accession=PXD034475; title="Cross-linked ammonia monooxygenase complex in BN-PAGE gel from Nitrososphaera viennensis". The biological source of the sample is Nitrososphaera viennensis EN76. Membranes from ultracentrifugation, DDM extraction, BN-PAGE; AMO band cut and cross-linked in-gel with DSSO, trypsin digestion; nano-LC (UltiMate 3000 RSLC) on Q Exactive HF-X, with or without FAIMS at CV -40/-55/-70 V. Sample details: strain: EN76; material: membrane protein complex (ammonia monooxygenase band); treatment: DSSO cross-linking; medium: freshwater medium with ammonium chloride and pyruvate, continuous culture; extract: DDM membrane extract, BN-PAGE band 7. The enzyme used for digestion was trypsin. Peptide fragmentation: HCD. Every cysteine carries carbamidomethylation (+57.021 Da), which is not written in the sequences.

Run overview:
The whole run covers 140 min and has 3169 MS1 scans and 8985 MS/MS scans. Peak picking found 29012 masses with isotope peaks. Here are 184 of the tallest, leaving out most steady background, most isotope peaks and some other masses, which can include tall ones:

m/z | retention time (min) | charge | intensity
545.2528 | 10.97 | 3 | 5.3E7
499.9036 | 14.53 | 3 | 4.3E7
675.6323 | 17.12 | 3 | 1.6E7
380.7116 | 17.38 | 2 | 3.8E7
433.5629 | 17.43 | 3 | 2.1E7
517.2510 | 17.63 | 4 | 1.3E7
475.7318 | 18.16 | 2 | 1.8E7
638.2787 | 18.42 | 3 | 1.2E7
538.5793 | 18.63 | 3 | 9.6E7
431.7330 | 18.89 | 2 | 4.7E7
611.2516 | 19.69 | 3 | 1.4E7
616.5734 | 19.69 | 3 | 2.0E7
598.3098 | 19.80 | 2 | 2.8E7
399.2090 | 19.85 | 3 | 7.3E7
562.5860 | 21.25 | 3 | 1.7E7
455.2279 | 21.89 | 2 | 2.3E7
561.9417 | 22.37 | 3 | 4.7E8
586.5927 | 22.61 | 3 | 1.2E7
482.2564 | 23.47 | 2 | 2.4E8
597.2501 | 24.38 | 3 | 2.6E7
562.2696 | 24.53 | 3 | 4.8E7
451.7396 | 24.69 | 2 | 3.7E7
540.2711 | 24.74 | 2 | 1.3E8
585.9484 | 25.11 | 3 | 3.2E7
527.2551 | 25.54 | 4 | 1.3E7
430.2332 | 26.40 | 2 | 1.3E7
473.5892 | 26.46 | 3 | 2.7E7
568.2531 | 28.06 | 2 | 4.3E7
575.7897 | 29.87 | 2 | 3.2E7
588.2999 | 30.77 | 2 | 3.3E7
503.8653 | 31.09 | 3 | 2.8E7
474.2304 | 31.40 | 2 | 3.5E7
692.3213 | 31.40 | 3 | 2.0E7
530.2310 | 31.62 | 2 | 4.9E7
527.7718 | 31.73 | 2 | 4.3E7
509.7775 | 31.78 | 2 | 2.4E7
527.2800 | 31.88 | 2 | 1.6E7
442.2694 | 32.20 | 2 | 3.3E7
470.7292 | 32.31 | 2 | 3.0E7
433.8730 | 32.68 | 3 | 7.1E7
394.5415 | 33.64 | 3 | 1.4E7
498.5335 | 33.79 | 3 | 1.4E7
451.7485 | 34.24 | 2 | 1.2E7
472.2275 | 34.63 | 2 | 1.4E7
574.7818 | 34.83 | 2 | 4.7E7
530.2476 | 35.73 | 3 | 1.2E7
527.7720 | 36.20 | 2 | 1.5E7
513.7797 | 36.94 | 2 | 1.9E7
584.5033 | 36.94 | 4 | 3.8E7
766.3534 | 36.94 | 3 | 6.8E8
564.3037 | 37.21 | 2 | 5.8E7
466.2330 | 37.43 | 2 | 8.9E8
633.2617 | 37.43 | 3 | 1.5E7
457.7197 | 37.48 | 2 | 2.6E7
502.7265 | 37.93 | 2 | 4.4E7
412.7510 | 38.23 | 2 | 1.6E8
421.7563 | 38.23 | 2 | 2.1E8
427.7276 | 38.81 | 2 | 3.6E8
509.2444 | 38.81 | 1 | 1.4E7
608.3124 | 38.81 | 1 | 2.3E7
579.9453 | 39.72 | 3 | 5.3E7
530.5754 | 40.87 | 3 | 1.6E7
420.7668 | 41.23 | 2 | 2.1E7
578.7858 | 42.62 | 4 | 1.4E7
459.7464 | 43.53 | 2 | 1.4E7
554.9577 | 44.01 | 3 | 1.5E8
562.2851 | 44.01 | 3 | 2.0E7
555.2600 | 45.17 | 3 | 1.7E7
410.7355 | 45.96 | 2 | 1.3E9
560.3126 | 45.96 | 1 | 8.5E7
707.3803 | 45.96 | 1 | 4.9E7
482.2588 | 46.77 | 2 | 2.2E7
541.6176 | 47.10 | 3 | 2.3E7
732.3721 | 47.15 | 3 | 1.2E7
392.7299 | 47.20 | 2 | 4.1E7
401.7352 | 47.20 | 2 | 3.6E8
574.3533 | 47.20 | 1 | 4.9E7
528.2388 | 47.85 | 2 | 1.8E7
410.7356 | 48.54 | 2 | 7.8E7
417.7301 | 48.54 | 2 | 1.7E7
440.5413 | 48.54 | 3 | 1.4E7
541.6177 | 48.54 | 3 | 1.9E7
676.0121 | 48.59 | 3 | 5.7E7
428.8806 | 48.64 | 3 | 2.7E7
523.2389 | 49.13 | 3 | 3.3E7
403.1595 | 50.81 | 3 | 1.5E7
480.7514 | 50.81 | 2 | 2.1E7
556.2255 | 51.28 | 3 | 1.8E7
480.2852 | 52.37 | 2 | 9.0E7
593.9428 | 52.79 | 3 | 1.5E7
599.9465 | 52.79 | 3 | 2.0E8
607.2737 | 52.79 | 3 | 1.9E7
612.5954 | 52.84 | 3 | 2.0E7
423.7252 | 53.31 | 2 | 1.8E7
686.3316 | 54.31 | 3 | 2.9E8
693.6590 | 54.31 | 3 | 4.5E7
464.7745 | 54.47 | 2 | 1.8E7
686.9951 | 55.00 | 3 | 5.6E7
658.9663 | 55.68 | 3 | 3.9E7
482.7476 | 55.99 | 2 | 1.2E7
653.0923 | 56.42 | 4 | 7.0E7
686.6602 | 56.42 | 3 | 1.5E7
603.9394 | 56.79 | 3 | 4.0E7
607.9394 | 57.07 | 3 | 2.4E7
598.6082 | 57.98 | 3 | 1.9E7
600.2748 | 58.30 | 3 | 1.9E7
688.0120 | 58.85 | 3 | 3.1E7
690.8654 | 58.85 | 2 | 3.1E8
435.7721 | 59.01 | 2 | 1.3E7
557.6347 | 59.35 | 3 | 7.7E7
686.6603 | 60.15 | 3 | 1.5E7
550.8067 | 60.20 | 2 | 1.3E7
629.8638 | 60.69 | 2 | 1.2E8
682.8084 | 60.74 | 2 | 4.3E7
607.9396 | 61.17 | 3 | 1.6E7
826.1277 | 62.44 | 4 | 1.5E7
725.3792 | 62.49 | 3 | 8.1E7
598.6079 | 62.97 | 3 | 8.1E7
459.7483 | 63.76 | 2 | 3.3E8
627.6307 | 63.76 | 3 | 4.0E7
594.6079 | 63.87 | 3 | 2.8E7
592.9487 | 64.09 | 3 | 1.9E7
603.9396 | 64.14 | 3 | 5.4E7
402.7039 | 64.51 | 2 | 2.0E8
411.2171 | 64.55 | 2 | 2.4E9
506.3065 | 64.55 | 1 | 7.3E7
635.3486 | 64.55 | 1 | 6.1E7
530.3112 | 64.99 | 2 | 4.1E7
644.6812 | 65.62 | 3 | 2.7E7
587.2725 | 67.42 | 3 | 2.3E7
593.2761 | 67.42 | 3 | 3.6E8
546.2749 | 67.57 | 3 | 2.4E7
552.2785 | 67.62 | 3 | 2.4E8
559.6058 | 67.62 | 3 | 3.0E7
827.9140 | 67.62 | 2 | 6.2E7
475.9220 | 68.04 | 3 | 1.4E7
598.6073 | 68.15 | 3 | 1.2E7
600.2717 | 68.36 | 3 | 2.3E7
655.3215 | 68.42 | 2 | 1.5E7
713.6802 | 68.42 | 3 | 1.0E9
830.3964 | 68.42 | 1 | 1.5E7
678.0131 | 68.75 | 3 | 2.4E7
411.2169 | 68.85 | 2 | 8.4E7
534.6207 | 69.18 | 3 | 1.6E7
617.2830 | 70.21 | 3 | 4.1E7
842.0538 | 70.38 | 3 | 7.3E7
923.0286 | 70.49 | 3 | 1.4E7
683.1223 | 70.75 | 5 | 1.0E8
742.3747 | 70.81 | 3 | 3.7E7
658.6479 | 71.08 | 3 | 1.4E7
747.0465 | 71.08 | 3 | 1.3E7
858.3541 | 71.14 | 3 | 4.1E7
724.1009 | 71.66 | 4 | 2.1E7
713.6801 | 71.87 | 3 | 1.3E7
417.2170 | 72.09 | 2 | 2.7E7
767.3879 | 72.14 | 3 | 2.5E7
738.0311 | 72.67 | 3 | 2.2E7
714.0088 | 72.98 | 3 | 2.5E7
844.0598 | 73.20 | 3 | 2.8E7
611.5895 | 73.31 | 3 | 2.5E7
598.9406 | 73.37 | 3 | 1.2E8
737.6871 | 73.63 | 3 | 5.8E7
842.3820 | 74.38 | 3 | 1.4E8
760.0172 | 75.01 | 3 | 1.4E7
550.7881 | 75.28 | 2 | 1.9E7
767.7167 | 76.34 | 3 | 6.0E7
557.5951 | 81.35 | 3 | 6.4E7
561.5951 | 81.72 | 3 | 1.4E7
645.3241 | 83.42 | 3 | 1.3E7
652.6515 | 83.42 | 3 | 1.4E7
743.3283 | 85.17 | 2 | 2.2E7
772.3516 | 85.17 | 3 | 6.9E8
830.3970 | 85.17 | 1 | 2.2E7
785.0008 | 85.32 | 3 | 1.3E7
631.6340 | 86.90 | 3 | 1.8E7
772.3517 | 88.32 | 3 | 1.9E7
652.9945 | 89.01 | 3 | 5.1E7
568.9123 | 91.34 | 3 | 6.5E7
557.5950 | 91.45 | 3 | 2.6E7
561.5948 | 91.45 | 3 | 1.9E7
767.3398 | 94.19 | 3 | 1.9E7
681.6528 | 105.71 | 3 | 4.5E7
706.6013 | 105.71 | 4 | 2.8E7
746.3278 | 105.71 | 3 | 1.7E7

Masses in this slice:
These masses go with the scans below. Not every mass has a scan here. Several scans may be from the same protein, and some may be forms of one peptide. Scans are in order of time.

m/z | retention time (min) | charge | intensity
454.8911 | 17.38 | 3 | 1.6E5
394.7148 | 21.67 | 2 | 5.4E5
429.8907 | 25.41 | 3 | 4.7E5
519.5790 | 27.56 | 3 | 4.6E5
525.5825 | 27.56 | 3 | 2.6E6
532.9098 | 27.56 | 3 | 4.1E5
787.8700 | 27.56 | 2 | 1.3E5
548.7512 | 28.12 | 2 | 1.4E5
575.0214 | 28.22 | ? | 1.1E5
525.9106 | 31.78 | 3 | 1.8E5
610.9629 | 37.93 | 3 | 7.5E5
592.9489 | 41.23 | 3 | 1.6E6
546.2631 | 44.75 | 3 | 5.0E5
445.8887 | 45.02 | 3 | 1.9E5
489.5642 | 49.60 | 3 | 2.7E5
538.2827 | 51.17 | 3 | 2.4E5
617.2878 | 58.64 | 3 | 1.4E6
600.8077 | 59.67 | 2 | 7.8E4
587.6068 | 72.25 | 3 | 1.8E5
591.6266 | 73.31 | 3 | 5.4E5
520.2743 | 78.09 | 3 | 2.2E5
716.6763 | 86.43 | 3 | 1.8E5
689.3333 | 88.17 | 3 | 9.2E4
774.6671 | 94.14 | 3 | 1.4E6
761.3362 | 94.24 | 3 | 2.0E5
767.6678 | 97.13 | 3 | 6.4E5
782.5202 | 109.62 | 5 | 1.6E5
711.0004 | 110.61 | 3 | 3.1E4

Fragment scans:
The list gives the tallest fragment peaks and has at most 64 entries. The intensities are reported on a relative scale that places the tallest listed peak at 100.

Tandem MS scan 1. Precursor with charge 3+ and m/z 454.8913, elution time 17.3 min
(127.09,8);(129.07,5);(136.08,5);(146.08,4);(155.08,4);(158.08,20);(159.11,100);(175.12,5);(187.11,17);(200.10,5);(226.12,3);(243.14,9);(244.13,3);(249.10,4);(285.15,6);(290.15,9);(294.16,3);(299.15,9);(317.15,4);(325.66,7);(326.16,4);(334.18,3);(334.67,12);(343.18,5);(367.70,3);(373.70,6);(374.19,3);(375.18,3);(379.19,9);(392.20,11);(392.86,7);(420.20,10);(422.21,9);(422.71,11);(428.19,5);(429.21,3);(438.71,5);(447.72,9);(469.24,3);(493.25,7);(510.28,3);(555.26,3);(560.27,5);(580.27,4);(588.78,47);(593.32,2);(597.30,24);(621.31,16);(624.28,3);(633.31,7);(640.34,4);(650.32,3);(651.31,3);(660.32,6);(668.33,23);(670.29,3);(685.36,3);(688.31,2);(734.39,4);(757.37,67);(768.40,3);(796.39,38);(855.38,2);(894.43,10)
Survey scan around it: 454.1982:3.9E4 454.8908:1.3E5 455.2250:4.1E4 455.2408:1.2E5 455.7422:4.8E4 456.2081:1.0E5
What each peak is:
175.12 y1 +R
660.32 y6
757.37 y7 +P
379.19 y7++
894.43 y8 +H
447.72 y8++
560.27 y10++ +PQ
588.78 y11++ +G
392.86 y11+++
187.11 b2 +SV
244.13 b3 +G
469.24 b5 +PQ
438.71 y8-H2O++
580.27 y11-NH3++
226.12 b3-H2O
159.11 a2
127.09 int. GP-CO
155.08 int. GP
420.20 int. GPQH
Plausible peptides:
1. SVGPQHPGSGHFR	near certain
Protein: NADH-quinone oxidoreductase subunit D (nuoD, A0A060HPD0)

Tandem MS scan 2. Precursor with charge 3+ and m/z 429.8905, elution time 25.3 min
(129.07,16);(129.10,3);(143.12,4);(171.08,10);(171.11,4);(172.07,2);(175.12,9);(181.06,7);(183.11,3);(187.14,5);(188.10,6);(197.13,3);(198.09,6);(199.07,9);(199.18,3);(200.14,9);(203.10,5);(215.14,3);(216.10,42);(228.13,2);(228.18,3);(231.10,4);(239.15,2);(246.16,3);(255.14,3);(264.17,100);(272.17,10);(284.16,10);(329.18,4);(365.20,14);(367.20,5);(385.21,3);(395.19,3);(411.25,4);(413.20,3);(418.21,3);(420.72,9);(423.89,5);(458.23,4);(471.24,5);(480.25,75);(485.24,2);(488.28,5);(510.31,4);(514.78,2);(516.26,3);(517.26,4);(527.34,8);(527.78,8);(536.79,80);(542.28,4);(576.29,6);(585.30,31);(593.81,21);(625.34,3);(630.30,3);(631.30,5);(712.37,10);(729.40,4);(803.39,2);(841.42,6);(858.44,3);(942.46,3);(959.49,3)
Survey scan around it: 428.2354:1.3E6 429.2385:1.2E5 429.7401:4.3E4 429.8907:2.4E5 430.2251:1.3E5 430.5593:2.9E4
What each peak is:
175.12 y1 +R
272.17 y2 +P
527.34 y4 +VR
264.17 y4++
729.40 y6 +SD
365.20 y6++
858.44 y7 +E
959.49 y8 +T
480.25 y8++
536.79 y9++ +L
593.81 y10++ +N
216.10 b2 +TN
329.18 b3 +L
255.14 y2-NH3
411.25 y3-NH3
510.31 y4-NH3
625.34 y5-NH3
712.37 y6-NH3
841.42 y7-NH3
420.72 y7-H2O++
942.46 y8-NH3
471.24 y8-H2O++
527.78 y9-H2O++
585.30 y10-NH3++
198.09 b2-H2O
199.07 b2-NH3
413.20 b4-NH3
188.10 a2
423.89 precursor-H2O+++
187.14 int. LT-CO
197.13 int. LT-H2O
200.14 int. NL-CO
203.10 int. TE-CO
215.14 int. LT
228.13 int. NL
231.10 int. TE
458.23 int. SDVR
Plausible peptides:
1. TNLTESDVRPR	near certain
Protein: tRNA-splicing ligase RtcB (rtcB, A0A060HJR9)

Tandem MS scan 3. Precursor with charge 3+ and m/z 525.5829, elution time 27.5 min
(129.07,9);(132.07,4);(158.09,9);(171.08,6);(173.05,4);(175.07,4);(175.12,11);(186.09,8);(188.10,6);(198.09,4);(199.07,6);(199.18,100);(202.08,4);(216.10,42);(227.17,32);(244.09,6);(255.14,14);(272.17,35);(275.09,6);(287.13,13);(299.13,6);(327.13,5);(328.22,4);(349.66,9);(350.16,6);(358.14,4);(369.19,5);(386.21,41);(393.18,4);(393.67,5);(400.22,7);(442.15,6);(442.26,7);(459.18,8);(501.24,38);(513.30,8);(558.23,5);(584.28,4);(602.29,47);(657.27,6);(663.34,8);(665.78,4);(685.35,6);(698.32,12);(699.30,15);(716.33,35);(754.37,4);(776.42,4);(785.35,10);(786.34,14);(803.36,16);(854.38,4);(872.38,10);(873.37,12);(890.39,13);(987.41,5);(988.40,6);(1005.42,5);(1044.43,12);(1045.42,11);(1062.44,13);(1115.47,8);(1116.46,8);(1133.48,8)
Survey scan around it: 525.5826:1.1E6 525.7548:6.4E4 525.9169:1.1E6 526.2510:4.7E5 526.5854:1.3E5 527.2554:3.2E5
What each peak is:
175.12 y1 +R
272.17 y2 +P
386.21 y3 +N
501.24 y4 +D
602.29 y5 +T
716.33 y6 +N
803.36 y7 +S
890.39 y8 +S
1005.42 y9 +D
1062.44 y10 +G
1133.48 y11 +A
227.17 b2 +LI
328.22 b3 +T
442.26 b4 +N
513.30 b5 +A
685.35 b7 +GD
158.09 y1-NH3
255.14 y2-NH3
369.19 y3-NH3
584.28 y5-H2O
698.32 y6-H2O
699.30 y6-NH3
349.66 y6-H2O++
350.16 y6-NH3++
785.35 y7-H2O
786.34 y7-NH3
393.18 y7-H2O++
393.67 y7-NH3++
872.38 y8-H2O
873.37 y8-NH3
987.41 y9-H2O
988.40 y9-NH3
1044.43 y10-H2O
1045.42 y10-NH3
1115.47 y11-H2O
1116.46 y11-NH3
558.23 y11-H2O++
665.78 y13-H2O++
754.37 b8-H2O
199.18 a2
129.07 int. AG
173.05 int. GD
175.07 int. SS
186.09 int. NA
188.10 int. TN-CO
198.09 int. TN-H2O
202.08 int. SN
216.10 int. TN
244.09 int. AGD
287.13 int. TNA
327.13 int. DNP
358.14 int. NAGD
400.22 int. ITNA
Plausible peptides:
1. LITNAGDSSNTDNPR	near certain
Protein: Putative 2-alkenal reductase (NVIE_011300, A0A060HP70)

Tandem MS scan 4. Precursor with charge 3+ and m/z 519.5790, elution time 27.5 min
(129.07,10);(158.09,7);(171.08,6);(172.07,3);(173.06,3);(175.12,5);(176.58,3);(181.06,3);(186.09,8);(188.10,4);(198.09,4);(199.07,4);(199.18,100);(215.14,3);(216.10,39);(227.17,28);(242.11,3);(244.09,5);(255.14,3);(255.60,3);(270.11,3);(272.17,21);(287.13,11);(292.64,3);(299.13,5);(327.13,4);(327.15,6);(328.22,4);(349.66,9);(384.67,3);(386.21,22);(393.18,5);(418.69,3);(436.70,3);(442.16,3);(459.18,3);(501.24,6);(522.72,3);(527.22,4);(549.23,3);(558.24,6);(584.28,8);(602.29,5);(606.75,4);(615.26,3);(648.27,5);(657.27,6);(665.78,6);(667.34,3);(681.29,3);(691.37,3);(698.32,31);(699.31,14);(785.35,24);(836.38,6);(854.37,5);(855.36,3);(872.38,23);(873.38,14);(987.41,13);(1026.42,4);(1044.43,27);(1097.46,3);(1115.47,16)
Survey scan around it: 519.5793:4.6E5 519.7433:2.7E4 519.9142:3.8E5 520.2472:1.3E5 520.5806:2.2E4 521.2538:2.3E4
Against scan 3, the neutral mass is about 18.01 Da lighter. Recurring here: scan 3's b2, b3, y1, y2, y3 and y4. Shifted by that mass: that scan's y5 to 584.28, y6 to 698.32, y7 to 785.35, y8 to 872.38, y9 to 987.41.
What each peak is:
175.12 y1 +R
272.17 y2 +P
386.21 y3 +N
501.24 y4 +D
584.28 y5 +T[Dehydrated]
292.64 y5++
698.32 y6 +N
349.66 y6++
785.35 y7 +S
393.18 y7++
872.38 y8 +S
436.70 y8++
987.41 y9 +D
1044.43 y10 +G
522.72 y10++
1115.47 y11 +A
558.24 y11++
615.26 y12++ +N
665.78 y13++ +T
227.17 b2 +LI
328.22 b3 +T
158.09 y1-NH3
255.14 y2-NH3
681.29 y6-NH3
384.67 y7-NH3++
854.37 y8-H2O
855.36 y8-NH3
1026.42 y10-H2O
1097.46 y11-H2O
549.23 y11-H2O++
606.75 y12-NH3++
657.27 y13-NH3++
667.34 b7-H2O
199.18 a2
129.07 int. AG
171.08 int. T[Dehydrated]D-CO
173.06 int. GD
181.06 int. T[Dehydrated]D-H2O
186.09 int. NA
188.10 int. TN-CO
198.09 int. NT[Dehydrated]
199.07 int. T[Dehydrated]D
215.14 int. IT
216.10 int. TN
244.09 int. AGD
287.13 int. TNA
327.13 int. DNP
Plausible peptides:
1. LITNAGDSSNT[Dehydrated]DNPR	very likely
Protein: Putative 2-alkenal reductase (NVIE_011300, A0A060HP70)

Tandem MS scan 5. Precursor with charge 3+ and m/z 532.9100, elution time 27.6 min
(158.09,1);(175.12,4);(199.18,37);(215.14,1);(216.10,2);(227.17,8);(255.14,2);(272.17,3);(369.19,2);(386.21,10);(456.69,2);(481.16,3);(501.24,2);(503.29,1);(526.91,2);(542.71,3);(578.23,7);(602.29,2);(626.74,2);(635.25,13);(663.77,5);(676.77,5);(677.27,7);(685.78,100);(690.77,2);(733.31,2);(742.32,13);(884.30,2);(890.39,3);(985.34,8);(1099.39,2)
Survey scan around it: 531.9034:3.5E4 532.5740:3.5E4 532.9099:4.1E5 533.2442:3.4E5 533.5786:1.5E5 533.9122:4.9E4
Against scan 3, this peptide measures about 21.98 Da heavier. Shared peaks include scan 3's b2, y1, y2, y3, y4, y5 and y8.
What each peak is:
175.12 y1 +R
272.17 y2 +P
386.21 y3 +N
501.24 y4 +D
602.29 y5 +T
890.39 y8 +SSN
542.71 y10++ +GD[Cation:Na]
578.23 y11++ +A
635.25 y12++ +N
685.78 y13++ +T
742.32 y14++ +I
227.17 b2 +LI
158.09 y1-NH3
255.14 y2-NH3
369.19 y3-NH3
626.74 y12-NH3++
676.77 y13-H2O++
677.27 y13-NH3++
733.31 y14-H2O++
199.18 a2
526.91 precursor-H2O+++
215.14 int. IT
216.10 int. TN
Plausible peptides:
1. LITNAGDSSNTDNPR and a sodium ion in place of a proton (+21.982 Da), position not fixed by the fragments	very likely
Protein: Putative 2-alkenal reductase (NVIE_011300, A0A060HP70)

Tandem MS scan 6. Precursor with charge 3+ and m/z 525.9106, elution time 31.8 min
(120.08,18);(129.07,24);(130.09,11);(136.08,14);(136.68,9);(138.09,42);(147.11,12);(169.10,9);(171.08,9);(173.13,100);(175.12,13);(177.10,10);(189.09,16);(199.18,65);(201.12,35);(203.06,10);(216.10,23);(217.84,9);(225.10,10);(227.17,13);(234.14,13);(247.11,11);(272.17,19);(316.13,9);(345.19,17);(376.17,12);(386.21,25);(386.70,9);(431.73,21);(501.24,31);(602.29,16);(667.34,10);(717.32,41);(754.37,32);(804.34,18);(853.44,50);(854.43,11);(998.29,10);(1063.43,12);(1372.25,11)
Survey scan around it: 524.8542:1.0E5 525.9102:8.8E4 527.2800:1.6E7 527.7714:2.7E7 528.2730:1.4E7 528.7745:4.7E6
Relative to scan 3, the neutral mass is about 0.98 Da heavier. Shared peaks include scan 3's b2, y1, y2, y3, y4 and y5. Moved by the same mass: scan 3's y6 to 717.32, y7 to 804.34, y10 to 1063.43.
What each peak is:
175.12 y1 +R
272.17 y2 +P
386.21 y3 +N
501.24 y4 +D
602.29 y5 +T
717.32 y6 +N[Deamidated]
804.34 y7 +S
1063.43 y10 +GDS
227.17 b2 +LI
667.34 b7-H2O
754.37 b8-H2O
199.18 a2
Plausible peptides:
1. LITNAGDSSN[Deamidated]TDNPR	near certain
Protein: Putative 2-alkenal reductase (NVIE_011300, A0A060HP70)

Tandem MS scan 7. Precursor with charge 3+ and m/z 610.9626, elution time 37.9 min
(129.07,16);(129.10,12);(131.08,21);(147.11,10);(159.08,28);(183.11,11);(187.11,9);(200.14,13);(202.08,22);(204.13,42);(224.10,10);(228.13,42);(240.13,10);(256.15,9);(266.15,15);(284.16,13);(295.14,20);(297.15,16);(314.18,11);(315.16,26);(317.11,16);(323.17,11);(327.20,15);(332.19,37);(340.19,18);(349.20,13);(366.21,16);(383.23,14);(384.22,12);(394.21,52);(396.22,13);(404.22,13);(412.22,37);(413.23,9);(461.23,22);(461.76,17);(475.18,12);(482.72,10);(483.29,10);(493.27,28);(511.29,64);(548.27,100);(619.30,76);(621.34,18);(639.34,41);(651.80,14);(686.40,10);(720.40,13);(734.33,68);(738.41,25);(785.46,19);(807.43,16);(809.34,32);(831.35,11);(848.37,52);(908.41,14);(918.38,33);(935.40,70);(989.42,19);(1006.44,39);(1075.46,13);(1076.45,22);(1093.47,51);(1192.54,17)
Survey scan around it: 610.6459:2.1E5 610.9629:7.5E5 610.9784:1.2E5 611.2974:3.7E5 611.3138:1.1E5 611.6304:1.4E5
What each peak is:
147.11 y1 +K
204.13 y2 +G
332.19 y3 +Q
461.23 y4 +E
548.27 y5 +S
619.30 y6 +A
734.33 y7 +D
848.37 y8 +N
935.40 y9 +S
1006.44 y10 +A
1093.47 y11 +S
1192.54 y12 +V
129.07 b2 +AG
412.22 b5 +PSV
511.29 b6 +V
639.34 b7 +Q
738.41 b8 +V
129.10 y1-H2O
187.11 y2-NH3
314.18 y3-H2O
315.16 y3-NH3
831.35 y8-NH3
918.38 y9-NH3
989.42 y10-NH3
1075.46 y11-H2O
1076.45 y11-NH3
651.80 y13-H2O++
295.14 b4-H2O
394.21 b5-H2O
493.27 b6-H2O
621.34 b7-H2O
720.40 b8-H2O
807.43 b9-H2O
384.22 a5
483.29 a6
131.08 int. SA-CO
159.08 int. SA
200.14 int. VQ-CO
202.08 int. SN
228.13 int. VQ
266.15 int. PSV-H2O
284.16 int. PSV
317.11 int. SND
327.20 int. VVQ
383.23 int. PSVV
Plausible peptides:
1. AGPSVVQVSASNDASEQGK	near certain
Protein: Putative 2-alkenal reductase (NVIE_011300, A0A060HP70)

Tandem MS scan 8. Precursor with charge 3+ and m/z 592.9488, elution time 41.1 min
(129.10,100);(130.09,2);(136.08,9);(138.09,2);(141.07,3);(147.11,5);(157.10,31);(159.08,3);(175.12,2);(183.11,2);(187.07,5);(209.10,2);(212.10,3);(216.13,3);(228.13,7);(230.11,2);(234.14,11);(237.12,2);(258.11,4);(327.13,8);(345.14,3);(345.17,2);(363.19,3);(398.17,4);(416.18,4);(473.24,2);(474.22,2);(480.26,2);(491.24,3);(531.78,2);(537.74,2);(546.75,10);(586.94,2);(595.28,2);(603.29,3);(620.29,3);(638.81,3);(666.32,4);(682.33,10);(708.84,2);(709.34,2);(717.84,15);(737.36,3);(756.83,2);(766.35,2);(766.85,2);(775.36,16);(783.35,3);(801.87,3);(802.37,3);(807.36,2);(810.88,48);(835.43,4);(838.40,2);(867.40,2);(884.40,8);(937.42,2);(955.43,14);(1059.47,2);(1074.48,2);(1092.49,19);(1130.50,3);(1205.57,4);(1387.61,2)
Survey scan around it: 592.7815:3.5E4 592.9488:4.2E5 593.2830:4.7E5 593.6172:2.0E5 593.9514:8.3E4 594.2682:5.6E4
What each peak is:
147.11 y1 +K
234.14 y2 +S
363.19 y3 +E
491.24 y4 +Q
620.29 y5 +E
783.35 y6 +Y
884.40 y7 +T
955.43 y8 +A
1092.49 y9 +H
546.75 y9++
1205.57 y10 +I
603.29 y10++
638.81 y11++ +A
682.33 y12++ +S
717.84 y13++ +A
775.36 y14++ +D
810.88 y15++ +A
157.10 b2 +GV
228.13 b3 +A
130.09 y1-NH3
216.13 y2-H2O
345.17 y3-H2O
473.24 y4-H2O
474.22 y4-NH3
237.12 y4-H2O++
937.42 y8-H2O
1074.48 y9-H2O
537.74 y9-H2O++
708.84 y13-H2O++
766.35 y14-H2O++
766.85 y14-NH3++
801.87 y15-H2O++
802.37 y15-NH3++
807.36 b16-NH3++
129.10 a2
586.94 precursor-H2O+++
141.07 int. AS-H2O
159.08 int. AS
187.07 int. AD
209.10 int. HA
212.10 int. ASA-H2O
230.11 int. ASA
258.11 int. EQ
327.13 int. QES-H2O
345.14 int. QES
136.08 immonium Y
709.34 y13-H2O++ isotope
Plausible peptides:
1. GVADASAIHATYEQESK	near certain
Protein: Putative rhomboid family protein (NVIE_029200, A0A060HNY9)

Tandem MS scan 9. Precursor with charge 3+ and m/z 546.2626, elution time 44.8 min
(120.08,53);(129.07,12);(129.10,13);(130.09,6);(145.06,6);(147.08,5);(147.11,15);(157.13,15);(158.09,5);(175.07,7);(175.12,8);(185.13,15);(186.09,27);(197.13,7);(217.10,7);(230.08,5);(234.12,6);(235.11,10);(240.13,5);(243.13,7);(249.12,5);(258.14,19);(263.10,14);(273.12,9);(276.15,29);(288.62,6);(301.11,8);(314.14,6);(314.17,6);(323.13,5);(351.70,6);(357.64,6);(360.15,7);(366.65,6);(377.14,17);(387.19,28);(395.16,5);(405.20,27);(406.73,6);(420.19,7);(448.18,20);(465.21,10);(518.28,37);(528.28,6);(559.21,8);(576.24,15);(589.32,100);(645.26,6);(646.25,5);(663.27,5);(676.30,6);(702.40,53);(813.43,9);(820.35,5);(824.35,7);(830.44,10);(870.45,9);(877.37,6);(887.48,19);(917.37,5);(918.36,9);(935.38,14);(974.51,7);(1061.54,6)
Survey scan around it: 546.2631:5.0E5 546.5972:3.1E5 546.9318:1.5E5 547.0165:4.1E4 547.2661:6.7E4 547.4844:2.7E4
What each peak is:
147.11 y1 +K
276.15 y2 +E
405.20 y3 +E
518.28 y4 +I
589.32 y5 +A
702.40 y6 +I
351.70 y6++
887.48 y8 +GQ
974.51 y9 +S
1061.54 y10 +S
263.10 b2 +FD
377.14 b3 +N
448.18 b4 +A
576.24 b5 +Q
663.27 b6 +S
935.38 b9 +SGQ
129.10 y1-H2O
130.09 y1-NH3
258.14 y2-H2O
387.19 y3-H2O
813.43 y7-NH3
406.73 y7-H2O++
870.45 y8-NH3
559.21 b5-NH3
645.26 b6-H2O
646.25 b6-NH3
917.37 b9-H2O
918.36 b9-NH3
235.11 a2
420.19 a4
145.06 int. SG
147.08 int. SS-CO
157.13 int. IA-CO
158.09 int. NA-CO
175.07 int. SS
185.13 int. IA
186.09 int. NA
230.08 int. DN
243.13 int. IE
273.12 int. SGQ
301.11 int. DNA
314.14 int. NAQ
314.17 int. AIE
360.15 int. QSSG
120.08 immonium F
Plausible peptides:
1. FDNAQSSGQIAIEEK	near certain
Protein: Uncharacterized protein (NVIE_021780, A0A060HLV5)

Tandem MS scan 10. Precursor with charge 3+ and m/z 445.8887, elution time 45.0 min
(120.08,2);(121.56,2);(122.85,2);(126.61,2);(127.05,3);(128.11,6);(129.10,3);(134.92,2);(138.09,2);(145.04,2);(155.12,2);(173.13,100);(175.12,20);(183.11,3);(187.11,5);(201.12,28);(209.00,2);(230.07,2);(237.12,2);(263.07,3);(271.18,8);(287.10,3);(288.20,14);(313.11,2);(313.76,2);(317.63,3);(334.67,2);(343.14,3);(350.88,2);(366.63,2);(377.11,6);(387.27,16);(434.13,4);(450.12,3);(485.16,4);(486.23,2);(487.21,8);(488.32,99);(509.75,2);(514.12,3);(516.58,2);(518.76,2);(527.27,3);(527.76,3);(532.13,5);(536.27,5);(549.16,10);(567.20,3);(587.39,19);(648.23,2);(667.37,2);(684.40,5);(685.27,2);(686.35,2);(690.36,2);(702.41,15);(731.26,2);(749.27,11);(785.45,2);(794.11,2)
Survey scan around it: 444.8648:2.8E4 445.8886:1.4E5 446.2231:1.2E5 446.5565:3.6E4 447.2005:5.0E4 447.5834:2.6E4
What each peak is:
175.12 y1 +R
288.20 y2 +L
387.27 y3 +V
488.32 y4 +T
587.39 y5 +V
702.41 y6 +D
201.12 b2 +TV
487.21 b5 +GDN
749.27 b7 +M[Oxidation]D
271.18 y2-NH3
684.40 y6-H2O
785.45 y7-CH4SO
183.11 b2-H2O
685.27 b7-CH4SO
731.26 b7-H2O
173.13 a2
230.07 int. DN
263.07 int. M[Oxidation]D
287.10 int. GDN
377.11 int. DNM[Oxidation]
434.13 int. GDNM[Oxidation]
Plausible peptides:
1. TVGDNM[Oxidation]DVTVLR	near certain
Protein: Putative 2-alkenal reductase (NVIE_011300, A0A060HP70)

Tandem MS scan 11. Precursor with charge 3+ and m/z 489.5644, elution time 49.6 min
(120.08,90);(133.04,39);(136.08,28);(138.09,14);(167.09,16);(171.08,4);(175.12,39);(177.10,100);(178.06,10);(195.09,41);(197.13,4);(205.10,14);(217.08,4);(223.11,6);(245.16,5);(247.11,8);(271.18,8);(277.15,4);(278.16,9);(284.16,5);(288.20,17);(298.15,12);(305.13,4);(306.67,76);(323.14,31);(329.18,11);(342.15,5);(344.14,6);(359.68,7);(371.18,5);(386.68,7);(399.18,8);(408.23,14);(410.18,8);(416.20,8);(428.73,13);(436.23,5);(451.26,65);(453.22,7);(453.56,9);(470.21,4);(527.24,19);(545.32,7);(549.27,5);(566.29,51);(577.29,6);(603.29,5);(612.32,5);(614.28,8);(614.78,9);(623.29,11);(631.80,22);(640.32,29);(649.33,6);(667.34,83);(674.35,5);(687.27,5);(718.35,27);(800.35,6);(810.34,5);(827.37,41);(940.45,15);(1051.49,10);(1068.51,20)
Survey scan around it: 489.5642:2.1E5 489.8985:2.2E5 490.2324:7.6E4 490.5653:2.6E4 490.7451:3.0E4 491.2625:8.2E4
What each peak is:
175.12 y1 +R
288.20 y2 +L
451.26 y3 +Y
566.29 y4 +D
667.34 y5 +T
827.37 y6 +C
940.45 y7 +I
1068.51 y8 +Q
603.29 y9++ +H
631.80 y10++ +G
205.10 b2 +GF
399.18 b4 +GH
527.24 b5 +Q
640.32 b6 +I
800.35 b7 +C
271.18 y2-NH3
649.33 y5-H2O
810.34 y6-NH3
1051.49 y8-NH3
623.29 b6-NH3
177.10 a2
371.18 a4
612.32 a6
167.09 int. GH-CO
195.09 int. GH
217.08 int. TD
277.15 int. YL
323.14 int. GHQ
342.15 int. FGH
436.23 int. GHQI
470.21 int. FGHQ
120.08 immonium F
133.04 immonium C(cam)
136.08 immonium Y
Plausible peptides:
1. GFGHQICTDYLR	near certain
Protein: tRNA-splicing ligase RtcB (rtcB, A0A060HJR9)

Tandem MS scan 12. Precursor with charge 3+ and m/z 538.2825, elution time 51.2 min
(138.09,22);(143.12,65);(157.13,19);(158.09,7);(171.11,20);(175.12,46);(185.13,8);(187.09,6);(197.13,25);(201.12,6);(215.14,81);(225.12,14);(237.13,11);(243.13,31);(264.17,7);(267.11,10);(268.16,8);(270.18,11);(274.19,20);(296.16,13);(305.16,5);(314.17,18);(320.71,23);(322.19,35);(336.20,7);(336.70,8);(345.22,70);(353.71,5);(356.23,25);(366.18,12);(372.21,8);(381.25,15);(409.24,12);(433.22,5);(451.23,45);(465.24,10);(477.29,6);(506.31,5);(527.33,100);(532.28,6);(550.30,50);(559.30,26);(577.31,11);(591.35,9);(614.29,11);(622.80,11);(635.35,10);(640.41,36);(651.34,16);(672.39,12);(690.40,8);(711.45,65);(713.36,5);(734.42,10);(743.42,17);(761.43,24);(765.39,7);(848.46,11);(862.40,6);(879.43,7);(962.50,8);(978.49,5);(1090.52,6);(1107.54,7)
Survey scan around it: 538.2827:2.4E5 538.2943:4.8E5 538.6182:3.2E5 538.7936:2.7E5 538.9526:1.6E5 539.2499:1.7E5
What each peak is:
175.12 y1 +R
322.19 y2 +F
451.23 y3 +E
550.30 y4 +V
651.34 y5 +T
765.39 y6 +N
879.43 y7 +N
978.49 y8 +V
1107.54 y9 +E
622.80 y10++ +H
171.11 b2 +GL
270.18 b3 +V
506.31 b5 +VH
635.35 b6 +E
734.42 b7 +V
848.46 b8 +N
962.50 b9 +N
532.28 b10++ +T
158.09 y1-NH3
305.16 y2-NH3
433.22 y3-H2O
862.40 y7-NH3
1090.52 y9-NH3
614.29 y10-NH3++
713.36 y12-NH3++
143.12 a2
336.20 int. VVH
366.18 int. VHE
465.24 int. VVHE
Plausible peptides:
1. GLVVHEVNNTVEFR	near certain
Protein: Lysine biosynthesis enzyme (lysX2, A0A060HKA9)

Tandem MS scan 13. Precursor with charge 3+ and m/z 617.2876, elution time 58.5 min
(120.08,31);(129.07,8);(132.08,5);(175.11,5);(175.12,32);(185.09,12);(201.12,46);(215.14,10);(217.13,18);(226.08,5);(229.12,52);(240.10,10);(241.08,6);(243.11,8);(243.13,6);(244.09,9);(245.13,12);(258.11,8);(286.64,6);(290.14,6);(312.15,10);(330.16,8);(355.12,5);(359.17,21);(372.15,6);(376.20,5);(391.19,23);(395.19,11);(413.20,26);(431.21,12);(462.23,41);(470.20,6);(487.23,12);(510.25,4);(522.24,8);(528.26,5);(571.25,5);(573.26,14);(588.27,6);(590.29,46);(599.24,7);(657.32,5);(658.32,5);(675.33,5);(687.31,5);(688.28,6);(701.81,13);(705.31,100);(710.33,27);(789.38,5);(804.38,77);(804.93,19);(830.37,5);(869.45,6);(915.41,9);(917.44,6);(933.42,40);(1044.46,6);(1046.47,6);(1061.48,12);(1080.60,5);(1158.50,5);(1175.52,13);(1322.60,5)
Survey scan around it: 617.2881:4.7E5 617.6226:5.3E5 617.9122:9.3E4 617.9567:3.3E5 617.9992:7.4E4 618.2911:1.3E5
What each peak is:
175.12 y1 +R
290.14 y2 +D
391.19 y3 +T
462.23 y4 +A
590.29 y5 +Q
705.31 y6 +D
804.38 y7 +V
933.42 y8 +E
1061.48 y9 +Q
1175.52 y10 +N
588.27 y10++
1322.60 y11 +F
710.33 y12++ +P
229.12 b2 +VE
330.16 b3 +T
431.21 b4 +T
528.26 b5 +P
675.33 b6 +F
789.38 b7 +N
917.44 b8 +Q
1046.47 b9 +E
573.26 y5-NH3
286.64 y5-H2O++
687.31 y6-H2O
688.28 y6-NH3
915.41 y8-H2O
1044.46 y9-NH3
522.24 y9-H2O++
1158.50 y10-NH3
701.81 y12-NH3++
312.15 b3-H2O
413.20 b4-H2O
510.25 b5-H2O
657.32 b6-H2O
201.12 a2
217.13 int. PF-CO
240.10 int. QE-H2O
243.11 int. NQ
244.09 int. DQ
245.13 int. PF
258.11 int. QE
359.17 int. PFN
372.15 int. NQE
487.23 int. PFNQ
120.08 immonium F
Plausible peptides:
1. VETTPFNQEVDQATDR	near certain
Protein: Uncharacterized protein (NVIE_029940, A0A060HV30)

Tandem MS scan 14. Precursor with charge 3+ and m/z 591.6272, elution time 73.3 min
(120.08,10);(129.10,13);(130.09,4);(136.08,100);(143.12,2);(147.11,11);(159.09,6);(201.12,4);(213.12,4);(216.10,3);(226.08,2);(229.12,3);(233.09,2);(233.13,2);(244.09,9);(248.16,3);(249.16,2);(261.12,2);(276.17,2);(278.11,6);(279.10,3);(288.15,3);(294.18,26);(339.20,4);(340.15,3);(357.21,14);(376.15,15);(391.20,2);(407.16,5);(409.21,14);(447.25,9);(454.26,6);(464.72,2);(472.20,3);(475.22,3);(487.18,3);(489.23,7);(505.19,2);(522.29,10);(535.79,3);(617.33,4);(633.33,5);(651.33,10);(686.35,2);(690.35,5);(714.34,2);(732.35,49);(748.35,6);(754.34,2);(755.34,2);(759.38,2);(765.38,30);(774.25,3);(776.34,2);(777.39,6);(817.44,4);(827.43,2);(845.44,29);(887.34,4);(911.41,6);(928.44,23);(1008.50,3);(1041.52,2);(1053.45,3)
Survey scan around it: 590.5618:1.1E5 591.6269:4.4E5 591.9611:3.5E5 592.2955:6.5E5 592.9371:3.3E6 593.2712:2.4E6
What each peak is:
147.11 y1 +K
294.18 y2 +F
409.21 y3 +D
522.29 y4 +I
651.33 y5 +E
765.38 y6 +N
928.44 y7 +Y
464.72 y7++
1041.52 y8 +I
357.21 b3 +KVE
454.26 b4 +P
617.33 b5 +Y
732.35 b6 +D
845.44 b7 +I
1008.50 b8 +Y
129.10 y1-H2O
130.09 y1-NH3
276.17 y2-H2O
391.20 y3-H2O
633.33 y5-H2O
748.35 y6-NH3
911.41 y7-NH3
339.20 b3-H2O
714.34 b6-H2O
827.43 b7-H2O
817.44 a7
201.12 int. VE-CO
216.10 int. NE-CO
226.08 int. NE-H2O
229.12 int. VE
233.13 int. PY-CO
244.09 int. NE
261.12 int. PY
278.11 int. YN
279.10 int. YD
376.15 int. PYD
407.16 int. YNE
472.20 int. NEID
489.23 int. VEPY
505.19 int. EPYD
120.08 immonium F
136.08 immonium Y
Plausible peptides:
1. KVEPYDIYNEIDFK	near certain
Protein: NADH-quinone oxidoreductase subunit D (nuoD, A0A060HPD0)

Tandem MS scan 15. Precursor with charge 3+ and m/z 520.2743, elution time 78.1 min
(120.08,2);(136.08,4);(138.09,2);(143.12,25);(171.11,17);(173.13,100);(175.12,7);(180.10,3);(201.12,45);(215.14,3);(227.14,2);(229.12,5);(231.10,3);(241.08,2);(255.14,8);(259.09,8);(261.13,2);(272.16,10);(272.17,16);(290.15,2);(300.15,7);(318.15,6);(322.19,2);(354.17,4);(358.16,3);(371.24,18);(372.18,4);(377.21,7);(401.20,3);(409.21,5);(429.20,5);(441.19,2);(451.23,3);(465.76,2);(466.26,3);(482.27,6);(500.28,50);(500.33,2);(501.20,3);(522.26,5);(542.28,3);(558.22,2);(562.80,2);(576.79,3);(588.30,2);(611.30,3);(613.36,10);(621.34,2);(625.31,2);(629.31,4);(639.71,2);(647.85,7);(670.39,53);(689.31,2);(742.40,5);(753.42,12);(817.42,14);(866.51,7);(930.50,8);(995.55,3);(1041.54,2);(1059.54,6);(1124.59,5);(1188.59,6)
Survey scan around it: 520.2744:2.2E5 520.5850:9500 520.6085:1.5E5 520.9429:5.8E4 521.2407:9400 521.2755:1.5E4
What each peak is:
175.12 y1 +R
272.17 y2 +P
371.24 y3 +V
613.36 y5 +IE
670.39 y6 +G
817.42 y7 +M[Oxidation]
409.21 y7++
930.50 y8 +L
465.76 y8++
201.12 b2 +SL
272.16 b3 +A
629.31 b6 +VEE
742.40 b7 +L
1059.54 b10 +M[Oxidation]GI
1188.59 b11 +E
255.14 y2-NH3
482.27 y4-H2O
753.42 y7-CH4SO
377.21 y7-CH4SO++
866.51 y8-CH4SO
995.55 y9-CH4SO
1124.59 y10-CH4SO
611.30 b6-H2O
173.13 a2
143.12 int. AV-CO
171.11 int. AV
229.12 int. VE
231.10 int. EE-CO
241.08 int. EE-H2O
259.09 int. EE
261.13 int. LM[Oxidation]
300.15 int. AVE
318.15 int. LM[Oxidation]G
354.17 int. EEL-H2O
358.16 int. VEE
372.18 int. EEL
429.20 int. AVEE
Plausible peptides:
1. SLAVEELM[Oxidation]GIEVPR	near certain
Protein: NADH-quinone oxidoreductase subunit D (nuoD, A0A060HPD0)

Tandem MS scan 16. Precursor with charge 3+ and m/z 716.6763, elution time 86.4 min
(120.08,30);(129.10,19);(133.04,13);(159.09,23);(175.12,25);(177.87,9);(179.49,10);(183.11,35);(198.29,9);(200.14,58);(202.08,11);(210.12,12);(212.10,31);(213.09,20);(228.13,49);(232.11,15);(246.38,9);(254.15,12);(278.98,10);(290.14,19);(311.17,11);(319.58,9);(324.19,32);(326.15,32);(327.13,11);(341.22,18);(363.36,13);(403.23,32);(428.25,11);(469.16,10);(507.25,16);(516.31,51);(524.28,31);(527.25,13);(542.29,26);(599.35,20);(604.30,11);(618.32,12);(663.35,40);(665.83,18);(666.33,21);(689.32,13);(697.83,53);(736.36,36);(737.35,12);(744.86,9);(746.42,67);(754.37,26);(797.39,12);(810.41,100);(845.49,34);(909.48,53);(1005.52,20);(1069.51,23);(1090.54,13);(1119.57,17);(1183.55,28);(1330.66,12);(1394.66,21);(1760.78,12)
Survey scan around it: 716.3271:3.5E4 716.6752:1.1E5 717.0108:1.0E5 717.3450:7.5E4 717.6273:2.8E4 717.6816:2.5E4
What each peak is:
175.12 y1 +R
290.14 y2 +D
403.23 y3 +I
516.31 y4 +L
663.35 y5 +M[Oxidation]
810.41 y6 +F
909.48 y7 +V
1069.51 y8 +C
1183.55 y9 +N
1394.66 y11 +PN
697.83 y11++
228.13 b2 +QV
341.22 b3 +L
428.25 b4 +S
542.29 b5 +N
754.37 b7 +PD
599.35 y5-CH4SO
746.42 y6-CH4SO
845.49 y7-CH4SO
1005.52 y8-CH4SO
1330.66 y11-CH4SO
665.83 y11-CH4SO++
689.32 y11-NH3++
210.12 b2-H2O
324.19 b3-NH3
524.28 b5-H2O
736.36 b7-H2O
737.35 b7-NH3
200.14 a2
202.08 int. SN
212.10 int. NP
213.09 int. PD
326.15 int. PNN
327.13 int. NPD
120.08 immonium F
133.04 immonium C(cam)
666.33 y11-CH4SO++ isotope
Plausible peptides:
1. QVLSNPDPNNCVFM[Oxidation]LIDR	near certain
Protein: Uncharacterized protein (NVIE_029940, A0A060HV30)

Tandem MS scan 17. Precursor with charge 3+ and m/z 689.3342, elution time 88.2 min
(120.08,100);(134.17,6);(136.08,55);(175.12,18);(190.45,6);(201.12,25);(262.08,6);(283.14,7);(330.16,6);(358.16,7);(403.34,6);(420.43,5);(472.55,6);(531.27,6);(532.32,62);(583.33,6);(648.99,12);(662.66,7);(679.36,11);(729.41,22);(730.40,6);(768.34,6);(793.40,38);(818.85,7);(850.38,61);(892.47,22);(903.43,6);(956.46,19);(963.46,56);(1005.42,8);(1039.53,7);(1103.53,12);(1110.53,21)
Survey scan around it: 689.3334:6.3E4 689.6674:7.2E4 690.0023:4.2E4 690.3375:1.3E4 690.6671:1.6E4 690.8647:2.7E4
What each peak is: none
Plausible peptides: no confident match

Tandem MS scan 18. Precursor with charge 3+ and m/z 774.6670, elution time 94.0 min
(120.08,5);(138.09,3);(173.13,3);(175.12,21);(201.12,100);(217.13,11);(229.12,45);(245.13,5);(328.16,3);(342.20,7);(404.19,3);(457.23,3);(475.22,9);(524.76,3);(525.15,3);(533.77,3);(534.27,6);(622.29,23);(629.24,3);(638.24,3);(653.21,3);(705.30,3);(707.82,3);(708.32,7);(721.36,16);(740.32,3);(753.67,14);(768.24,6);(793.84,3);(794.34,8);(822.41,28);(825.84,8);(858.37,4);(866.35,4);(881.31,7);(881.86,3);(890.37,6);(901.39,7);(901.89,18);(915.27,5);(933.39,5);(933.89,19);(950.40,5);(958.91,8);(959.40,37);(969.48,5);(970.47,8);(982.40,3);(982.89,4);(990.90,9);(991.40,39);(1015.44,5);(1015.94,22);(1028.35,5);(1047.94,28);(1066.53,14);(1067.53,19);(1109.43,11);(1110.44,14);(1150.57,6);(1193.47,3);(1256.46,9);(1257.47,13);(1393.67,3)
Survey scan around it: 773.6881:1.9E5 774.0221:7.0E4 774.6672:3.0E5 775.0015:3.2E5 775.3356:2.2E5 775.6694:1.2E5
What each peak is:
175.12 y1 +R
404.19 y3 +ND
475.22 y4 +A
622.29 y5 +F
721.36 y6 +V
822.41 y7 +T
969.48 y8 +F
1066.53 y9 +P
533.77 y9++
825.84 y15++
933.39 y17++ +SQ
990.90 y18++ +D
229.12 b2 +DI
342.20 b3 +I
457.23 b4 +D
1109.43 b11
1256.46 b12 +M[Oxidation]
524.76 y9-H2O++
793.84 y15-CH4SO++
901.39 y17-CH4SO++
958.91 y18-CH4SO++
982.40 y18-NH3++
201.12 a2
217.13 int. PF-CO
245.13 int. PF
120.08 immonium F
982.89 y18-NH3++ isotope
1110.44 b11 isotope
Plausible peptides:
1. DIIDSQGDAGDM[Oxidation]PFTVFANDR and a sodium ion in place of a proton (+21.982 Da), position not fixed by the fragments	very likely
Protein: PEFG-CTERM sorting domain-containing protein (NVIE_022810, A0A060HTW6)

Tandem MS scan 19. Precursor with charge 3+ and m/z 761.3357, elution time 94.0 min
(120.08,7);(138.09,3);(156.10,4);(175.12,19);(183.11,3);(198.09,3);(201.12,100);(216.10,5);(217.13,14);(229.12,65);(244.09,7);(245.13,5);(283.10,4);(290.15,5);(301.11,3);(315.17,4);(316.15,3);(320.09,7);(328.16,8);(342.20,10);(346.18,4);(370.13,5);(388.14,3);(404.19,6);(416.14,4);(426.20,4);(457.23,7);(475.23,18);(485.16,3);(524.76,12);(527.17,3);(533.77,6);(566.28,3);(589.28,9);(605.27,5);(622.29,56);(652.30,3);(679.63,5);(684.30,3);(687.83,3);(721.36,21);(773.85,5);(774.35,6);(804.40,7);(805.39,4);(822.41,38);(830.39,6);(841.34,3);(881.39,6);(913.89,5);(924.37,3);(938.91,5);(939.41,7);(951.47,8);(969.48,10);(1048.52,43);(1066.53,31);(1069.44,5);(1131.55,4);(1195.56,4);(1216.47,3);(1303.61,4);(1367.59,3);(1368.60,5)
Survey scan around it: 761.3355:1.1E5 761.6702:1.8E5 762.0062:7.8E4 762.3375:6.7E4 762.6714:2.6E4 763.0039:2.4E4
Against scan 18, the neutral mass is about 39.99 Da lighter. The peaks in common include scan 18's y3, y4, y5, y6, y7, y8, y9 and y9++. Moved by the same mass: scan 18's b11 to 1069.44, b12 to 1216.47.
What each peak is:
175.12 y1 +R
290.15 y2 +D
404.19 y3 +N
475.23 y4 +A
622.29 y5 +F
721.36 y6 +V
822.41 y7 +T
969.48 y8 +F
1066.53 y9 +P
533.77 y9++
1367.59 y12 +GD[Dehydrated]M[Oxidation]
684.30 y12++
229.12 b2 +DI
342.20 b3 +I
457.23 b4 +D
1069.44 b11
1216.47 b12 +M[Oxidation]
605.27 y5-NH3
804.40 y7-H2O
805.39 y7-NH3
951.47 y8-H2O
1048.52 y9-H2O
524.76 y9-H2O++
1195.56 y10-H2O
1303.61 y12-CH4SO
652.30 y12-CH4SO++
201.12 a2
198.09 int. SQ-H2O
216.10 int. SQ
217.13 int. PF-CO
244.09 int. GDA
245.13 int. PF
301.11 int. QGD
316.15 int. IDS
328.16 int. PFT-H2O
346.18 int. PFT
388.14 int. DSQG
120.08 immonium F
1368.60 y12 isotope
Plausible peptides:
1. DIIDSQGDAGD[Dehydrated]M[Oxidation]PFTVFANDR	toss-up
2. DIIDSQGDAGDM[Oxidation]PFT[Dehydrated]VFANDR	long shot
3. DIIDS[Dehydrated]QGDAGDM[Oxidation]PFTVFANDR	long shot
4. DIIDSQGD[Dehydrated]AGDM[Oxidation]PFTVFANDR	long shot
Protein: PEFG-CTERM sorting domain-containing protein (NVIE_022810, A0A060HTW6), if the peptide is right

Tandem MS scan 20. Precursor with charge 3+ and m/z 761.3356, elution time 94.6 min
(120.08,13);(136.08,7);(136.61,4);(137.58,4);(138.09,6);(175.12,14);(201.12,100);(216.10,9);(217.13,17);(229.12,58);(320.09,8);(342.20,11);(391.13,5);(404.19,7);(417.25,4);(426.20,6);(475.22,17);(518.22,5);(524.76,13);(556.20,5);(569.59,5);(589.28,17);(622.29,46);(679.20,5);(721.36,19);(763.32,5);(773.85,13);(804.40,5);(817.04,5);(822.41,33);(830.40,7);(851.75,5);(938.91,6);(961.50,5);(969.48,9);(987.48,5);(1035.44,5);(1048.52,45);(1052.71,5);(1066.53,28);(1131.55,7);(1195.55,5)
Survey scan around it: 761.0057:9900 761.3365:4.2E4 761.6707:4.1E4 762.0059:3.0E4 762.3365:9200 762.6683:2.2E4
What each peak is: none
Plausible peptides: no confident match

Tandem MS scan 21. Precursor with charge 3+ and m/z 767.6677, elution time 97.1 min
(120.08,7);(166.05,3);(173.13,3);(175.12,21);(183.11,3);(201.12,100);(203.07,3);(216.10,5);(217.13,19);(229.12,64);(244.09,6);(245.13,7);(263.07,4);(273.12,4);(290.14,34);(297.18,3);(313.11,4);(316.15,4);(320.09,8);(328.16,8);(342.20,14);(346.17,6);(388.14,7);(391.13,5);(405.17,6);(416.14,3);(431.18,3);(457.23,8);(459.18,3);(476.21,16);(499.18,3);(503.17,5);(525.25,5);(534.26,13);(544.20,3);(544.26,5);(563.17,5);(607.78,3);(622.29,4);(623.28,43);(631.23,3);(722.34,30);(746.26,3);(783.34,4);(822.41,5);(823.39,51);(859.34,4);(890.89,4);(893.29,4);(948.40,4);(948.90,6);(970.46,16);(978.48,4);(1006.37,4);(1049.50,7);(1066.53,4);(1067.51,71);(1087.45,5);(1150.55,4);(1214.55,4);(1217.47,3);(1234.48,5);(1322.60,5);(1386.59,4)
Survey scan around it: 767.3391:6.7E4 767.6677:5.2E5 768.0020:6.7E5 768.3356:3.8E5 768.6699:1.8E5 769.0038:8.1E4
Compared with scan 18, this peptide measures about 21.00 Da lighter. Recurring here: that scan's b2, b3, b4 and y1.
What each peak is:
175.12 y1 +R
290.14 y2 +D
405.17 y3 +N[Deamidated]
476.21 y4 +A
623.28 y5 +F
722.34 y6 +V
823.39 y7 +T
970.46 y8 +F
1067.51 y9 +P
534.26 y9++
1214.55 y10 +M[Oxidation]
607.78 y10++
1386.59 y12 +GD
229.12 b2 +DI
342.20 b3 +I
457.23 b4 +D
544.26 b5 +S
1087.45 b11
1234.48 b12 +M[Oxidation]
273.12 y2-NH3
388.14 y3-NH3
459.18 y4-NH3
1049.50 y9-H2O
525.25 y9-H2O++
1150.55 y10-CH4SO
1322.60 y12-CH4SO
201.12 a2
203.07 int. DS
216.10 int. SQ
217.13 int. PF-CO
244.09 int. GDA
245.13 int. PF
263.07 int. DM[Oxidation]
316.15 int. IDS
320.09 int. GDM[Oxidation]
328.16 int. PFT-H2O
346.17 int. PFT
391.13 int. AGDM[Oxidation]
120.08 immonium F
Plausible peptides:
1. DIIDSQGDAGDM[Oxidation]PFTVFAN[Deamidated]DR	near certain
Protein: PEFG-CTERM sorting domain-containing protein (NVIE_022810, A0A060HTW6)

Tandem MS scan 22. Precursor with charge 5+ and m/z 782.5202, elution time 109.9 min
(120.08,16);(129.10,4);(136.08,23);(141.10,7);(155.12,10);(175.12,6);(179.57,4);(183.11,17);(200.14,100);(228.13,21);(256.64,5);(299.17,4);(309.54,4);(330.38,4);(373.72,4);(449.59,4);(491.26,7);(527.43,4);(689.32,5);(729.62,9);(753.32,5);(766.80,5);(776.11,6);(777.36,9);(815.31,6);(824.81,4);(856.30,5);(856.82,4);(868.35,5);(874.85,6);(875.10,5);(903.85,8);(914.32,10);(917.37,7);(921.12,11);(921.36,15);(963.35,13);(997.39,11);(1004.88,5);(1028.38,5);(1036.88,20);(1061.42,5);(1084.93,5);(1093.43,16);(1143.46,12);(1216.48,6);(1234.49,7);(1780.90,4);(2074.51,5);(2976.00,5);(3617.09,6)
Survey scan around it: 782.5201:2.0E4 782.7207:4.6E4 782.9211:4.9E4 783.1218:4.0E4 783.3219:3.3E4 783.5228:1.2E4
What each peak is:
175.12 y1 +R
491.26 y5
753.32 y7 +DM[Oxidation]
868.35 y8 +D
997.39 y9 +E
856.30 y15++
963.35 y17++ +VD
1036.88 y18++ +F
1093.43 y19++ +I
228.13 b2 +NI
299.17 b3 +A
689.32 y7-CH4SO
1028.38 y18-NH3++
200.14 a2
120.08 immonium F
136.08 immonium Y
Plausible peptides:
1. NIADSKNDNGTDSEYVIFVDDVEDFAEDDM[Oxidation]GSATR and a calcium ion in place of two protons (+37.947 Da), position not fixed by the fragments	toss-up
Protein: PEFG-CTERM sorting domain-containing protein (NVIE_013530, A0A060HPV9), if the peptide is right

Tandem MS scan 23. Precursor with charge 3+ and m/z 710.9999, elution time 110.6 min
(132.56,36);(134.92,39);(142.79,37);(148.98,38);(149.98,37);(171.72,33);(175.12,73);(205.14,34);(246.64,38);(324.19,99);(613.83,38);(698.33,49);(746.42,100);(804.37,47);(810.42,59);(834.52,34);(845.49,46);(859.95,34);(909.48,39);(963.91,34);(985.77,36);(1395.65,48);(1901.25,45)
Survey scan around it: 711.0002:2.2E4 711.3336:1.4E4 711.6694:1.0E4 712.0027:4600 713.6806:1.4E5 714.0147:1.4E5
Relative to scan 16, the neutral mass is about 17.03 Da lighter. Shared peaks include that scan's y1, y6 and y7. Shifted by that mass: scan 16's b3 to 324.19.
What each peak is:
175.12 y1 +R
810.42 y6
909.48 y7 +V
324.19 b3 +[Gln->pyro-Glu]-QVL
746.42 y6-CH4SO
845.49 y7-CH4SO
Plausible peptides:
1. [Gln->pyro-Glu]-QVLSNPDPNNCVFM[Oxidation]LIDR	toss-up
Protein: Uncharacterized protein (NVIE_029940, A0A060HV30), if the peptide is right

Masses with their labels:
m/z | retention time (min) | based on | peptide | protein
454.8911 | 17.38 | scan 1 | SVGPQHPGSGHFR | nuoD
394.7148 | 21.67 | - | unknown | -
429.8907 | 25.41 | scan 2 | TNLTESDVRPR | rtcB
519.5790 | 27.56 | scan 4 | LITNAGDSSNT[Dehydrated]DNPR | Putative 2-alkenal reductase (A0A060HP70)
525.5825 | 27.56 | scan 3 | LITNAGDSSNTDNPR | Putative 2-alkenal reductase (A0A060HP70)
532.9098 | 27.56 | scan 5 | LITNAGDSSNTDNPR and a sodium ion in place of a proton (+21.982 Da), position not fixed by the fragments | Putative 2-alkenal reductase (A0A060HP70)
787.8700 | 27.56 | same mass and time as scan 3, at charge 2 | LITNAGDSSNTDNPR | Putative 2-alkenal reductase (A0A060HP70)
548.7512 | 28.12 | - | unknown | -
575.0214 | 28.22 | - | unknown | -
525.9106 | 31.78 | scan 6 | LITNAGDSSN[Deamidated]TDNPR | Putative 2-alkenal reductase (A0A060HP70)
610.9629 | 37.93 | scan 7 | AGPSVVQVSASNDASEQGK | Putative 2-alkenal reductase (A0A060HP70)
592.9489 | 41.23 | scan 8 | GVADASAIHATYEQESK | Putative rhomboid family protein (A0A060HNY9)
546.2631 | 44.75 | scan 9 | FDNAQSSGQIAIEEK | Uncharacterized protein (A0A060HLV5)
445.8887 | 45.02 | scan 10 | TVGDNM[Oxidation]DVTVLR | Putative 2-alkenal reductase (A0A060HP70)
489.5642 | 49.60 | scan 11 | GFGHQICTDYLR | rtcB
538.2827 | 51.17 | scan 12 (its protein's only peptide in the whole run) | GLVVHEVNNTVEFR | lysX2 (rests on one peptide)
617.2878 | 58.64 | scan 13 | VETTPFNQEVDQATDR | Uncharacterized protein (A0A060HV30)
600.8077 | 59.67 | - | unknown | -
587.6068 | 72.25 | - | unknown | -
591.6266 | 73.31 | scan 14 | KVEPYDIYNEIDFK | nuoD
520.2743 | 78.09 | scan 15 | SLAVEELM[Oxidation]GIEVPR | nuoD
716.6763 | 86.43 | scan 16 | QVLSNPDPNNCVFM[Oxidation]LIDR | Uncharacterized protein (A0A060HV30)
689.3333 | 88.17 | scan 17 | unknown | -
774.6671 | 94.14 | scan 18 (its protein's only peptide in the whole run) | DIIDSQGDAGDM[Oxidation]PFTVFANDR with a sodium ion in place of a proton (+21.982 Da) (unlocalised) | PEFG-CTERM sorting domain-containing protein (A0A060HTW6) (rests on one peptide)
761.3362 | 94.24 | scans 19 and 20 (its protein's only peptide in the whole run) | DIIDSQGDAGD[Dehydrated]M[Oxidation]PFTVFANDR (uncertain) | PEFG-CTERM sorting domain-containing protein (A0A060HTW6), if the peptide is right (rests on one peptide)
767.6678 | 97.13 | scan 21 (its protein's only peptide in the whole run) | DIIDSQGDAGDM[Oxidation]PFTVFAN[Deamidated]DR | PEFG-CTERM sorting domain-containing protein (A0A060HTW6) (rests on one peptide)
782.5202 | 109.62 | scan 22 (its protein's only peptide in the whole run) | NIADSKNDNGTDSEYVIFVDDVEDFAEDDM[Oxidation]GSATR plus a calcium ion in place of two protons (+37.947 Da), site not determined (only a guess) | PEFG-CTERM sorting domain-containing protein (A0A060HPV9), if the peptide is right (rests on one peptide)
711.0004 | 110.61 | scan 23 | [Gln->pyro-Glu]-QVLSNPDPNNCVFM[Oxidation]LIDR (uncertain) | Uncharacterized protein (A0A060HV30), if the peptide is right

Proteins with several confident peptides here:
- Scans 1, 14 and 15: 3 peptides of NADH-quinone oxidoreductase subunit D (nuoD, A0A060HPD0). These scans cover residues 31-43, 99-112 and 251-264 of its 386 residues.
- Scans 2 and 11: 2 peptides of tRNA-splicing ligase RtcB (rtcB, A0A060HJR9). These scans cover residues 113-123 and 248-259 of its 490 residues.
- Scans 3, 4, 5, 6, 7 and 10: 3 peptides of Putative 2-alkenal reductase (NVIE_011300, A0A060HP70). These scans cover residues 41-55, 87-105 and 374-385 of its 406 residues.
- Scans 13 and 16: 2 peptides of Uncharacterized protein (NVIE_029940, A0A060HV30). These scans cover residues 71-104 of its 173 residues. Scan 23 may belong here too.